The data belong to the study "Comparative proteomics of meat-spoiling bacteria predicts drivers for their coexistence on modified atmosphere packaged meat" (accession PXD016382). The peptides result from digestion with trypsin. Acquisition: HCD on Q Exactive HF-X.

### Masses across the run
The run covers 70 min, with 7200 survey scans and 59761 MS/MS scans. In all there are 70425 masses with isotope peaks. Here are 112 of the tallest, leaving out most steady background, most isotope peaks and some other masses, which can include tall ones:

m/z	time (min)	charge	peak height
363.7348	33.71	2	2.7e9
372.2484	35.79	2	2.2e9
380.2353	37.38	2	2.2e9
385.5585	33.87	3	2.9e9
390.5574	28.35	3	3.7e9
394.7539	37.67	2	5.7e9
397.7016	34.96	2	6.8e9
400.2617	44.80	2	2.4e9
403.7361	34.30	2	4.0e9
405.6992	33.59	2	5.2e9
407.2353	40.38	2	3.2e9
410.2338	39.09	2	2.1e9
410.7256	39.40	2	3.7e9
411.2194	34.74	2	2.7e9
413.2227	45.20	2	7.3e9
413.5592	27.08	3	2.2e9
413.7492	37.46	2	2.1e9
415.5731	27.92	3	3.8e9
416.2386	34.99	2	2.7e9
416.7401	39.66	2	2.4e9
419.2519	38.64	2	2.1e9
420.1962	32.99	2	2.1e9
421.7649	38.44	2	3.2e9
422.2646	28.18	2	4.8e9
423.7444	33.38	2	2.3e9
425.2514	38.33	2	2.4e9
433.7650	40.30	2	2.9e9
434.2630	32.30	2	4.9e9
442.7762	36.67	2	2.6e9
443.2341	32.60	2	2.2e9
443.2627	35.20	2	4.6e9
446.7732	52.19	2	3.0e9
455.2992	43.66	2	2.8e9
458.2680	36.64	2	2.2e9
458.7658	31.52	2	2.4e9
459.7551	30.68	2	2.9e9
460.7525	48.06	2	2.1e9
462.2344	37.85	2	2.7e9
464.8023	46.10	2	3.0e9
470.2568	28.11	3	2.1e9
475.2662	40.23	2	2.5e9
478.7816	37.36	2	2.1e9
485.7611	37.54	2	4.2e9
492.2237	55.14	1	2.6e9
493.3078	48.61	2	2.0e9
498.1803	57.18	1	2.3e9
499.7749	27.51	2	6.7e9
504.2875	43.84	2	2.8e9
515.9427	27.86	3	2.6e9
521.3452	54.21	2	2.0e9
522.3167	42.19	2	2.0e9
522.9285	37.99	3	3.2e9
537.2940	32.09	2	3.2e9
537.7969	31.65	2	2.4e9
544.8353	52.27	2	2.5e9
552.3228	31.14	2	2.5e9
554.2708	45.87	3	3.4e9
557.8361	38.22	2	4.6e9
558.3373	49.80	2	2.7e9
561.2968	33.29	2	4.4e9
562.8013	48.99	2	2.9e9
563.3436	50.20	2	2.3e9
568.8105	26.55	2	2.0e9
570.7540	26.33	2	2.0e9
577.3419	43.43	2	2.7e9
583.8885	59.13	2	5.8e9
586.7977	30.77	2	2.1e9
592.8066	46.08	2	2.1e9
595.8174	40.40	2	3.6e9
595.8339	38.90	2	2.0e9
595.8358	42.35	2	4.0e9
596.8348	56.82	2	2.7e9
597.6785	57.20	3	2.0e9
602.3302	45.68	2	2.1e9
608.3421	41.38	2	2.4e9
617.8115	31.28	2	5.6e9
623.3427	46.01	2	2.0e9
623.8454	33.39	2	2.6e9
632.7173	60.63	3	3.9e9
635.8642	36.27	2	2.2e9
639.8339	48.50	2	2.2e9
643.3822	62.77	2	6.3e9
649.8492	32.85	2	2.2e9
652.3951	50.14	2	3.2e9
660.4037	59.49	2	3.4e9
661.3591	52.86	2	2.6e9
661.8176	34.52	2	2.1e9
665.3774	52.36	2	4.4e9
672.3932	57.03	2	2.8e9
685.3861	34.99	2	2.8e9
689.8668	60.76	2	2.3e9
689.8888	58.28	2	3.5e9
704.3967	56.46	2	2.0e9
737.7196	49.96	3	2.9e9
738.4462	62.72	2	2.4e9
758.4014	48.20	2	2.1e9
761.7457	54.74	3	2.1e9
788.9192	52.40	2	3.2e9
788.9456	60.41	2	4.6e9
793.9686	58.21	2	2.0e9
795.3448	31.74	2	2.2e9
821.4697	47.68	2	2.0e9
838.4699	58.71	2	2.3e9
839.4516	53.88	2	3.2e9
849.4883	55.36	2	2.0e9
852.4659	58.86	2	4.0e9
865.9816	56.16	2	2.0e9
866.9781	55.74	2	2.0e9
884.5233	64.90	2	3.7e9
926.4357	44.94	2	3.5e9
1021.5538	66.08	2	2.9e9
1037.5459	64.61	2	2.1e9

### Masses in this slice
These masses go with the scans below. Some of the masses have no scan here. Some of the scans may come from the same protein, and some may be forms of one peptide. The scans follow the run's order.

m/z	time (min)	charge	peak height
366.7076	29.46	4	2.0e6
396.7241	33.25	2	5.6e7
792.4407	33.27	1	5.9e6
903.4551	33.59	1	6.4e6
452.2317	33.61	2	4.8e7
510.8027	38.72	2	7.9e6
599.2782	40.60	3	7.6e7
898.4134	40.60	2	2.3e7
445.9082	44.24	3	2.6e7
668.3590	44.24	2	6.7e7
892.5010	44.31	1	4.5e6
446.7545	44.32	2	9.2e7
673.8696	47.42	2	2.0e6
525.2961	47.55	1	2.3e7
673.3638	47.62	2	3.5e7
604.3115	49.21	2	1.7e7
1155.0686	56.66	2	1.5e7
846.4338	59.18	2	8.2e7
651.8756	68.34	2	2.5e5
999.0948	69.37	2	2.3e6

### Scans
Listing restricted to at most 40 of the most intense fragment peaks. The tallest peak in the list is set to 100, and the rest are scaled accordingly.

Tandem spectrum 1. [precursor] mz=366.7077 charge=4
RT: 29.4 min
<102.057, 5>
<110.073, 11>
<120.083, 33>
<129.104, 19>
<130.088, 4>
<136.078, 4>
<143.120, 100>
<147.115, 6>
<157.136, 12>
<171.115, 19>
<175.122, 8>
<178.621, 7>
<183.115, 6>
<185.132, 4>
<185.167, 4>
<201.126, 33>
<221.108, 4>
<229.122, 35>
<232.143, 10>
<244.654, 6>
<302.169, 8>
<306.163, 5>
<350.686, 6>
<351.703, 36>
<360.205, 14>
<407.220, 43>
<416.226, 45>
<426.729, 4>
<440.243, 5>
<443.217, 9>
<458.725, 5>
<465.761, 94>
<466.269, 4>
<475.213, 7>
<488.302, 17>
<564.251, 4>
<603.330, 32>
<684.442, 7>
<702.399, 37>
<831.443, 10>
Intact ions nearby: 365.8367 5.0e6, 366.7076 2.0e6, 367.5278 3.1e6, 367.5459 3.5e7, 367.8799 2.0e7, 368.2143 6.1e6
Peak annotations:
* 147.12 = y1
* 488.30 = y4
* 244.65 = y4++
* 684.44 = y6
* 130.09 = y1-NH3
* 183.12 = b2-NH3
* 110.07 = imm. H
Peptide matches:
#1 AKSPDSGHPVELVK (prob. 0.60)
#2 another sequence or form (prob. 0.40)
Protein: Methionine--tRNA ligase (metS, A0A1D2KGM5), if the peptide is right

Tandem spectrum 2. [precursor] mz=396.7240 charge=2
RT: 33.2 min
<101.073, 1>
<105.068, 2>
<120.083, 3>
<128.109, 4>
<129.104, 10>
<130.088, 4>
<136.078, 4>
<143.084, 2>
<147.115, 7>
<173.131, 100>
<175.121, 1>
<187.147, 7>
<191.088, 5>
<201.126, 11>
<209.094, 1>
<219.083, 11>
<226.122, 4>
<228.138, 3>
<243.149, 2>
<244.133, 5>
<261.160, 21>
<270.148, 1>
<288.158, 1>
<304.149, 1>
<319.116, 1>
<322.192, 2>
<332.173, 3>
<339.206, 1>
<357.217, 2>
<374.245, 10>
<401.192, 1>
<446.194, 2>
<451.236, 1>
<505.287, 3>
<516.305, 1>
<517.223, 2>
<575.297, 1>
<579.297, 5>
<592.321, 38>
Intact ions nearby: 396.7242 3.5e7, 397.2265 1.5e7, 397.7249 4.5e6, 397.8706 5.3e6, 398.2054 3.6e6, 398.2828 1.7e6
Peak annotations:
* 147.12 = y1
* 261.16 = y2
* 374.25 = y3
* 505.29 = y4
* 592.32 = y5
* 201.13 = b2
* 288.16 = b3
* 129.10 = y1-H2O
* 130.09 = y1-NH3
* 243.15 = y2-H2O
* 244.13 = y2-NH3
* 357.22 = y3-NH3
* 575.30 = y5-NH3
* 270.15 = b3-H2O
* 401.19 = b4-H2O
* 173.13 = a2
* 191.09 = internal SM-CO
* 219.08 = internal SM
* 228.14 = internal IN
Peptide matches:
#1 SISMINK (prob. 0.99)
Protein: Methionine--tRNA ligase (metS, A0A1D2KGM5)

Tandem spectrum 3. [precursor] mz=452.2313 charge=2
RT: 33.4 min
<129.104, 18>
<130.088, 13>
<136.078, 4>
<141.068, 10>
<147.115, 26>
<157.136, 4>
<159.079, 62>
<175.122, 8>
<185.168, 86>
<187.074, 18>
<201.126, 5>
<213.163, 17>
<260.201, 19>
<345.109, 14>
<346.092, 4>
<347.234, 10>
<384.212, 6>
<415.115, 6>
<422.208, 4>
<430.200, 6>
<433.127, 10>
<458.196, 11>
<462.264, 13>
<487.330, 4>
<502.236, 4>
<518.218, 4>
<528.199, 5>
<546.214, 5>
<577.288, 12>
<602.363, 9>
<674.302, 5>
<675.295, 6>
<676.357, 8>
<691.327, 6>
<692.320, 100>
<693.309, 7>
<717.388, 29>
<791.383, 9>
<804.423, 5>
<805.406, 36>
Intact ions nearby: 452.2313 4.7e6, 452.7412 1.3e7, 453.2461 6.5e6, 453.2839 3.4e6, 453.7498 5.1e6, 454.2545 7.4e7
Peak annotations:
* 147.12 = y1
* 260.20 = y2
* 487.33 = y4
* 602.36 = y5
* 717.39 = y6
* 187.07 = b2
* 129.10 = y1-H2O
* 130.09 = y1-NH3
* 159.08 = a2
* 345.11 = internal DDN
* 458.20 = internal DDNI
Peptide matches:
#1 DADDNIIK (prob. 0.99)
Protein: Methionine--tRNA ligase (metS, A0A1D2KGM5)

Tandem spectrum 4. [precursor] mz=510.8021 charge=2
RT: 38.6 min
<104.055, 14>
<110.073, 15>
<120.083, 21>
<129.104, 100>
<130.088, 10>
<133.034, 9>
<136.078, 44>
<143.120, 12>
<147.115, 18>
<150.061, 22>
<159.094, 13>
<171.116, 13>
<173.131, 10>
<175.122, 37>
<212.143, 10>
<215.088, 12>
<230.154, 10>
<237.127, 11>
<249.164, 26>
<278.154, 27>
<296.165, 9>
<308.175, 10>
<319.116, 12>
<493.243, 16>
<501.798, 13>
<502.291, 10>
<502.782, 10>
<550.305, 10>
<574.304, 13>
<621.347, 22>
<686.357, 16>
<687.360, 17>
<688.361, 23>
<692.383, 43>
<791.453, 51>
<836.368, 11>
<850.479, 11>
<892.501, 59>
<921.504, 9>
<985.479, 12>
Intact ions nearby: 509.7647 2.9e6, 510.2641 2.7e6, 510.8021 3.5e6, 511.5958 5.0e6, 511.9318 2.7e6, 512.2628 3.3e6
Peak annotations:
* 175.12 = y1
* 550.31 = y4
* 621.35 = y5
* 692.38 = y6
* 791.45 = y7
* 892.50 = y8
* 230.15 = b2
* 212.14 = b2-H2O
* 501.80 = precursor-H2O++
* 502.29 = precursor-NH3++
* 120.08 = imm. F
Peptide matches:
#1 KTVAAIFDR (prob. 0.99)
Protein: Methionine--tRNA ligase (metS, A0A1D2KGM5)

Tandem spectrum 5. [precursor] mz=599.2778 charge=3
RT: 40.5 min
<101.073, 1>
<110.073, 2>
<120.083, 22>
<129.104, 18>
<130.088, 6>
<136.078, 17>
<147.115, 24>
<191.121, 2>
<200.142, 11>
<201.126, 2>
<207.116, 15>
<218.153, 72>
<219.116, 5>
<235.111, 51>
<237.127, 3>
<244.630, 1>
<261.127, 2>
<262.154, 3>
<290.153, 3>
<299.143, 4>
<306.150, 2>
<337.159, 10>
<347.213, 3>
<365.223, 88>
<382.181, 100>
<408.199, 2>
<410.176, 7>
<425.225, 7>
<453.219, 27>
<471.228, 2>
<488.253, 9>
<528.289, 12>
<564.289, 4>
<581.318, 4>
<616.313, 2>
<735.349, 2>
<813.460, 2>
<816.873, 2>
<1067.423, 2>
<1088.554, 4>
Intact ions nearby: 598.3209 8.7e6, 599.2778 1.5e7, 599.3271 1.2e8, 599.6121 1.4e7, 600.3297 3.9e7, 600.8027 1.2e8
Peak annotations:
* 262.15 = y2
* 488.25 = y4
* 244.63 = y4++
* 616.31 = y5
* 1088.55 = y9
* 735.35 = y12++
* 816.87 = y13++
* 1067.42 = b8
* 471.23 = y4-NH3
* 299.14 = a2
* 101.07 = imm. Q
* 110.07 = imm. H
* 120.08 = imm. F
* 136.08 = imm. Y
Peptide matches:
#1 YYDEHPDFIQPESR (prob. 0.90)
Protein: Methionine--tRNA ligase (metS, A0A1D2KGM5)

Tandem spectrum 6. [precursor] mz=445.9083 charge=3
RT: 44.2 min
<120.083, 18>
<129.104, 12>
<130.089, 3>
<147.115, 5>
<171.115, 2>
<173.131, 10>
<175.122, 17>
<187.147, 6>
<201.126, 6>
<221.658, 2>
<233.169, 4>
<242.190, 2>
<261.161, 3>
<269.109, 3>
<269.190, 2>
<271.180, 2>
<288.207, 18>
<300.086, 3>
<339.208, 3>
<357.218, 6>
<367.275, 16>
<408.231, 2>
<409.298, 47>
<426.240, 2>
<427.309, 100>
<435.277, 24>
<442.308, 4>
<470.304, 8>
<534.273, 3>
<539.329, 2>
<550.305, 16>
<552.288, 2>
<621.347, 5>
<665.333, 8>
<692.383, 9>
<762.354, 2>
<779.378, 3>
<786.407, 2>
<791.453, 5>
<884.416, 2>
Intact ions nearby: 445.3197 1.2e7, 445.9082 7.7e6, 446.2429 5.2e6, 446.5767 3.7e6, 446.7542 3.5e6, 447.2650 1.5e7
Peak annotations:
* 175.12 = y1
* 288.21 = y2
* 435.28 = y3
* 550.31 = y4
* 665.33 = y5
* 779.38 = y6
* 242.19 = b2
* 357.22 = b3
* 470.30 = b4
* 786.41 = b7
* 271.18 = y2-NH3
* 762.35 = y6-NH3
* 339.21 = b3-H2O
* 539.33 = b5-H2O
* 884.42 = b8-NH3
* 442.31 = a4
* 120.08 = imm. F
Peptide matches:
#1 KLDISNDDFIR (prob. 0.99)
Protein: Methionine--tRNA ligase (metS, A0A1D2KGM5)

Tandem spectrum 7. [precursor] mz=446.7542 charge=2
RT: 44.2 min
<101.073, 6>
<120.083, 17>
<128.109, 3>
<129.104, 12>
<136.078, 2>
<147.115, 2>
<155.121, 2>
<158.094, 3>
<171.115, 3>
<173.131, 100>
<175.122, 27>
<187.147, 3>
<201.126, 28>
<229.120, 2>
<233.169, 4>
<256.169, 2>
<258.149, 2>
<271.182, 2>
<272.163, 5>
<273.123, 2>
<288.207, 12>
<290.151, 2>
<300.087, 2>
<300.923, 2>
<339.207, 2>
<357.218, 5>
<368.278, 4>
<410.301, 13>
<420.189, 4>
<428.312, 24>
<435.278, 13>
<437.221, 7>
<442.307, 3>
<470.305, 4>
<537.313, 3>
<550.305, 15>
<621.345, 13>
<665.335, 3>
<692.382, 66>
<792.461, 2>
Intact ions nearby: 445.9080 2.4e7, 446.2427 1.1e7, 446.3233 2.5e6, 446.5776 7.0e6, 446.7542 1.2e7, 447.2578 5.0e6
Relative to scan 4, this peptide measures about 128.10 Da lighter. The peaks in common include that scan's y1, y4, y5 and y6.
Peak annotations:
* 175.12 = y1
* 290.15 = y2
* 437.22 = y3
* 550.31 = y4
* 621.35 = y5
* 692.38 = y6
* 201.13 = b2
* 272.16 = b3
* 158.09 = y1-NH3
* 273.12 = y2-NH3
* 420.19 = y3-NH3
* 173.13 = a2
* 171.12 = internal VA
* 256.17 = internal AAI
* 120.08 = imm. F
Peptide matches:
#1 TVAAIFDR (prob. 0.99)
Protein: Methionine--tRNA ligase (metS, A0A1D2KGM5)
Apparently also in the isolation window: KLDISNDDFIR (3+), giving y2 288.21, b3 357.22, y3 435.28, b4 470.31, y5 665.34

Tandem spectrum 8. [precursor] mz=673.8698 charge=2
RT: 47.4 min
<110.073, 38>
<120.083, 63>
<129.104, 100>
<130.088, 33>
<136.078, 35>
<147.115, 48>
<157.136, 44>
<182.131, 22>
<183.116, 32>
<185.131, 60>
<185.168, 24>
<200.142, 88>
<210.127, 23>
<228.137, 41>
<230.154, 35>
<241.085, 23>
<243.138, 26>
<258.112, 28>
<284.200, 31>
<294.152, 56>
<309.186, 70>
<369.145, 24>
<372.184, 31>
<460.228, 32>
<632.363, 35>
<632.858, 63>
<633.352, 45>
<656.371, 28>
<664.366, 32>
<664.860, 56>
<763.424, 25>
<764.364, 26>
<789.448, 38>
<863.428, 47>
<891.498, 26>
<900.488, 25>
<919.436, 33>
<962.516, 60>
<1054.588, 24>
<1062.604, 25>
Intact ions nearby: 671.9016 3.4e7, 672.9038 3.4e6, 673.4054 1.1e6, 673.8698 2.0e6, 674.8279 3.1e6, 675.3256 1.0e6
Peak annotations:
* 147.12 = y1
* 294.15 = y2
* 763.42 = y6
* 900.49 = y7
* 228.14 = b2
* 129.10 = y1-H2O
* 130.09 = y1-NH3
* 230.15 = y2-CH4SO
* 210.13 = b2-H2O
* 200.14 = a2
* 664.37 = precursor-H2O++
* 110.07 = imm. H
* 120.08 = imm. F
Peptide matches:
#1 QVFAHGWLLM[Oxidation]K picked at isotope +1 (prob. 0.99)
Protein: Methionine--tRNA ligase (metS, A0A1D2KGM5)

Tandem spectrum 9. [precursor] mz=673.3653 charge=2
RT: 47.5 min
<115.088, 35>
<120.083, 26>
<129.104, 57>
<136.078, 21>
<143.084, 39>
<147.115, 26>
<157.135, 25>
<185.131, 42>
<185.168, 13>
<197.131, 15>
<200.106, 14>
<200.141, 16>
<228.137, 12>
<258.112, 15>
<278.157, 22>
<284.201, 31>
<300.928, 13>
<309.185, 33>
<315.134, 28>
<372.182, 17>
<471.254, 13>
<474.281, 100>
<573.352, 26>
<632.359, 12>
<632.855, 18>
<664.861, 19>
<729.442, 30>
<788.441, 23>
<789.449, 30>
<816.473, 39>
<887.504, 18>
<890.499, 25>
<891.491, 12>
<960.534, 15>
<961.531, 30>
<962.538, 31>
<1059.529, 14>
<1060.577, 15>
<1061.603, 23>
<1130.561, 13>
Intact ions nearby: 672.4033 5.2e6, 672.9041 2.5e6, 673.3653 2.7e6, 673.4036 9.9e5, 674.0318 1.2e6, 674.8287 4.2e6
Peak annotations:
* 147.12 = y1
* 228.14 = b2
* 200.14 = a2
* 120.08 = imm. F
Peptide matches:
#1 QVFAHGWLLM[Oxidation]K (prob. 0.60)
#2 another sequence or form (prob. 0.40)
Protein: Methionine--tRNA ligase (metS, A0A1D2KGM5), if the peptide is right

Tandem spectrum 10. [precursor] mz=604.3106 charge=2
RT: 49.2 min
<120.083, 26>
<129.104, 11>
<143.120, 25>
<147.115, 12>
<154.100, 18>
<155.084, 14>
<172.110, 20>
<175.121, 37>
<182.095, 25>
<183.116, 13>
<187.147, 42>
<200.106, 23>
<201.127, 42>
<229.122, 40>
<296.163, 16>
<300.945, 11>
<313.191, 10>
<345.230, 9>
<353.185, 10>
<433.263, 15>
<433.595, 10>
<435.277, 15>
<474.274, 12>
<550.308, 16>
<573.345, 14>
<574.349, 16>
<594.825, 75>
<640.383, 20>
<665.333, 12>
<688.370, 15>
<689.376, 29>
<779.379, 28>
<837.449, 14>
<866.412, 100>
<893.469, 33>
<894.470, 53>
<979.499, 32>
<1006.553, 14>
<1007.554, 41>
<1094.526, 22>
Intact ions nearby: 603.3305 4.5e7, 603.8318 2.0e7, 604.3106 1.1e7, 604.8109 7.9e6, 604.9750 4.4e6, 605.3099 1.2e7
Relative to scan 6, this peptide measures about 128.10 Da lighter. Recurring here: scan 6's y1, y3, y4, y5 and y6. Moved by the same mass: that scan's b3 to 229.12 (b2 here).
Peak annotations:
* 175.12 = y1
* 435.28 = y3
* 550.31 = y4
* 665.33 = y5
* 779.38 = y6
* 866.41 = y7
* 979.50 = y8
* 1094.53 = y9
* 229.12 = b2
* 201.13 = a2
* 120.08 = imm. F
Peptide matches:
#1 LDISNDDFIR (prob. 0.99)
Protein: Methionine--tRNA ligase (metS, A0A1D2KGM5)
Apparently also in the isolation window: QALGFDVEAVR (2+), giving b2 200.11, b3 313.19, y3 345.23, y4 474.27, y5 573.35, y6 688.37

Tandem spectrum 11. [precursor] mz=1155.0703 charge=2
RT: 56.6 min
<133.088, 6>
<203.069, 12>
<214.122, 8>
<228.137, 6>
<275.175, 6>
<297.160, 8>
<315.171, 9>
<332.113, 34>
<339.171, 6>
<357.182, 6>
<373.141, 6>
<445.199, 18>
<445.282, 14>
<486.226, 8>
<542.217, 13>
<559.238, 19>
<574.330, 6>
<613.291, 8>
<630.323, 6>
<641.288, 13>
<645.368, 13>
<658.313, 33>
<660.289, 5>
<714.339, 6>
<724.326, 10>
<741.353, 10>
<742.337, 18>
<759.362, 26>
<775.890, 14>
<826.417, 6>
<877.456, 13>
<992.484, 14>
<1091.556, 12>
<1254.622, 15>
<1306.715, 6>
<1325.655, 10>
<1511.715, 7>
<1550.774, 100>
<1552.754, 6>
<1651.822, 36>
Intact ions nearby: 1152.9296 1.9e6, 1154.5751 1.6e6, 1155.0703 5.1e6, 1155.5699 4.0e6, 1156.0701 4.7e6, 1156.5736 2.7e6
Peak annotations:
* 275.18 = y2
* 445.28 = y4
* 574.33 = y5
* 645.37 = y6
* 877.46 = y8
* 992.48 = y9
* 1091.56 = y10
* 1254.62 = y11
* 1325.66 = y12
* 1550.77 = y14
* 775.89 = y14++
* 1651.82 = y15
* 826.42 = y15++
* 203.07 = b2
* 332.11 = b3
* 445.20 = b4
* 559.24 = b5
* 658.31 = b6
* 759.36 = b7
* 542.22 = b5-NH3
* 641.29 = b6-NH3
* 741.35 = b7-H2O
* 742.34 = b7-NH3
* 214.12 = internal NV
* 228.14 = internal LN
* 297.16 = internal PQA
* 315.17 = internal NVT
* 339.17 = internal ELN-H2O
* 357.18 = internal ELN
Peptide matches:
#1 SDELNVTPQAYVDTMAEGIQK (prob. 0.99)
Protein: Methionine--tRNA ligase (metS, A0A1D2KGM5)

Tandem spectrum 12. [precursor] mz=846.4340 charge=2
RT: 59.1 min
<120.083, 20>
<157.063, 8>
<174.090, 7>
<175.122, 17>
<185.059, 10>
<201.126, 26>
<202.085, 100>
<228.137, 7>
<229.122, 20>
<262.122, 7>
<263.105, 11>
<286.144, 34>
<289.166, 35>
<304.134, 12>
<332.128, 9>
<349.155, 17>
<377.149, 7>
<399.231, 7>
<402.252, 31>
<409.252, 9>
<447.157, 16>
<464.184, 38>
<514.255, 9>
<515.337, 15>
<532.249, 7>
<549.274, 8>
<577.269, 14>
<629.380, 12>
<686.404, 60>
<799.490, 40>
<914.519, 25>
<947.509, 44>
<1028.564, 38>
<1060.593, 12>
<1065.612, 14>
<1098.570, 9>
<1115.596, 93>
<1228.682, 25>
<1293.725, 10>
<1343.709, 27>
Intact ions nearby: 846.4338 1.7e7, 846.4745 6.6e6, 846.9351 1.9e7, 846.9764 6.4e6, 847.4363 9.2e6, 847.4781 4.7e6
Peak annotations:
* 175.12 = y1
* 289.17 = y2
* 402.25 = y3
* 515.34 = y4
* 629.38 = y5
* 686.40 = y6
* 799.49 = y7
* 914.52 = y8
* 1028.56 = y9
* 1115.60 = y10
* 1228.68 = y11
* 1343.71 = y12
* 202.09 = b2
* 349.16 = b3
* 464.18 = b4
* 577.27 = b5
* 1098.57 = y10-NH3
* 185.06 = b2-NH3
* 332.13 = b3-NH3
* 447.16 = b4-NH3
* 174.09 = a2
* 549.27 = a5
* 201.13 = internal LS
* 228.14 = internal NL
* 229.12 = internal DL
* 262.12 = internal NF
* 263.11 = internal FD
* 286.14 = internal DLG
* 377.15 = internal NFD
* 120.08 = imm. F
Peptide matches:
#1 SNFDLSNDLGNLLNR (prob. 0.99)
Protein: Methionine--tRNA ligase (metS, A0A1D2KGM5)

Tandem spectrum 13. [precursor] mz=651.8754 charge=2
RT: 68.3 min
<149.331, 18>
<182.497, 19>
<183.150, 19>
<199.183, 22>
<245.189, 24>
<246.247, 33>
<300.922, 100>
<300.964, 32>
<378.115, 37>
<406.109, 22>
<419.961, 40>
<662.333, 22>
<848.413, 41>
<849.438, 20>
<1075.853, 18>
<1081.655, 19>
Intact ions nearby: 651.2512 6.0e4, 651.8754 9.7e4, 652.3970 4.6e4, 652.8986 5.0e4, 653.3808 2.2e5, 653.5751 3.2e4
Peak annotations:
* 245.19 = y2
* 662.33 = b5
* 848.41 = b6
Peptide matches:
#1 FHTIYWPIIL (prob. 0.80)
#2 another sequence or form (prob. 0.20)
Protein: Methionine--tRNA ligase (metS, A0A1D2KGM5), if the peptide is right

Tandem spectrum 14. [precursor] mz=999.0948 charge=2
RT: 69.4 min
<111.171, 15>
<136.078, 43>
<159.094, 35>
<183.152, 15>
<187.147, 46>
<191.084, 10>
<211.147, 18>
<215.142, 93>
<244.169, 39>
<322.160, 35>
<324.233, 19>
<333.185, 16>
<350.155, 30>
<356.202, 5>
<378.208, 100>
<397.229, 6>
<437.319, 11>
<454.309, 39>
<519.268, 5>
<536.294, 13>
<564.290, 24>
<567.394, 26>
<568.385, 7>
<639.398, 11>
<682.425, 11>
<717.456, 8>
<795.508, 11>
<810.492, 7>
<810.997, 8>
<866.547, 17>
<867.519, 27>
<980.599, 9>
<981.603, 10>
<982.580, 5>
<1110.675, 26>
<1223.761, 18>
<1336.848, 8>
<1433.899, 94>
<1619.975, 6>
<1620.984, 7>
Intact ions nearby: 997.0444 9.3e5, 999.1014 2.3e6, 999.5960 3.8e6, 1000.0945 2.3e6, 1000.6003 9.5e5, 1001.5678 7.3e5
Peak annotations:
* 244.17 = y2
* 454.31 = y4
* 567.39 = y5
* 682.43 = y6
* 795.51 = y7
* 866.55 = y8
* 1110.68 = y10
* 1223.76 = y11
* 1336.85 = y12
* 1433.90 = y13
* 717.46 = y13++
* 1619.98 = y14
* 810.49 = y14++
* 215.14 = b2
* 378.21 = b3
* 564.29 = b4
* 187.15 = a2
* 536.29 = a4
* 183.15 = internal PI-CO
* 211.15 = internal PI
* 322.16 = internal YW-CO
* 324.23 = internal PII
* 350.16 = internal YW
* 397.23 = internal WPI
* 437.32 = internal PIIL
* 639.40 = internal PIILMA
* 136.08 = imm. Y
* 159.09 = imm. W
* 811.00 = y14++ isotope
* 1620.98 = y14 isotope
Peptide matches:
#1 TIYWPIILMALDLPLPK (prob. 0.99)
Protein: Methionine--tRNA ligase (metS, A0A1D2KGM5)

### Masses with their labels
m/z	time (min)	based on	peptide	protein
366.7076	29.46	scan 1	AKSPDSGHPVELVK (uncertain)	metS, if the peptide is right
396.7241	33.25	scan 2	SISMINK	metS
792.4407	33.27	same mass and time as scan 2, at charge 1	SISMINK	metS
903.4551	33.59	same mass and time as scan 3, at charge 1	DADDNIIK	metS
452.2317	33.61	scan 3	DADDNIIK	metS
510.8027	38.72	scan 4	KTVAAIFDR	metS
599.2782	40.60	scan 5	YYDEHPDFIQPESR	metS
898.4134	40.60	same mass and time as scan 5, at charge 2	YYDEHPDFIQPESR	metS
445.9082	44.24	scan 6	KLDISNDDFIR	metS
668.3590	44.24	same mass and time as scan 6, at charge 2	KLDISNDDFIR	metS
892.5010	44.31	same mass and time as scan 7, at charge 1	TVAAIFDR	metS
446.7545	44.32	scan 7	TVAAIFDR	metS
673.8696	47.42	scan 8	QVFAHGWLLM[Oxidation]K picked at isotope +1	metS
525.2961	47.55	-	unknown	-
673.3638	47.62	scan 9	QVFAHGWLLM[Oxidation]K (uncertain)	metS, if the peptide is right
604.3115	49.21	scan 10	LDISNDDFIR	metS
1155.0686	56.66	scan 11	SDELNVTPQAYVDTMAEGIQK	metS
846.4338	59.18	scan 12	SNFDLSNDLGNLLNR	metS
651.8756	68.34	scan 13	FHTIYWPIIL (uncertain)	metS, if the peptide is right
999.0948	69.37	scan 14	TIYWPIILMALDLPLPK	metS

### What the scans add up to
- Scans 2, 3, 4, 5, 6, 7, 8, 10, 11, 12 and 14: 11 peptides of Methionine--tRNA ligase (metS, A0A1D2KGM5). These scans cover residues 63-83, 87-97, 105-113, 148-155, 187-200, 281-308 and 359-380 of its 664 residues. Scans 1, 9 and 13 may belong here too.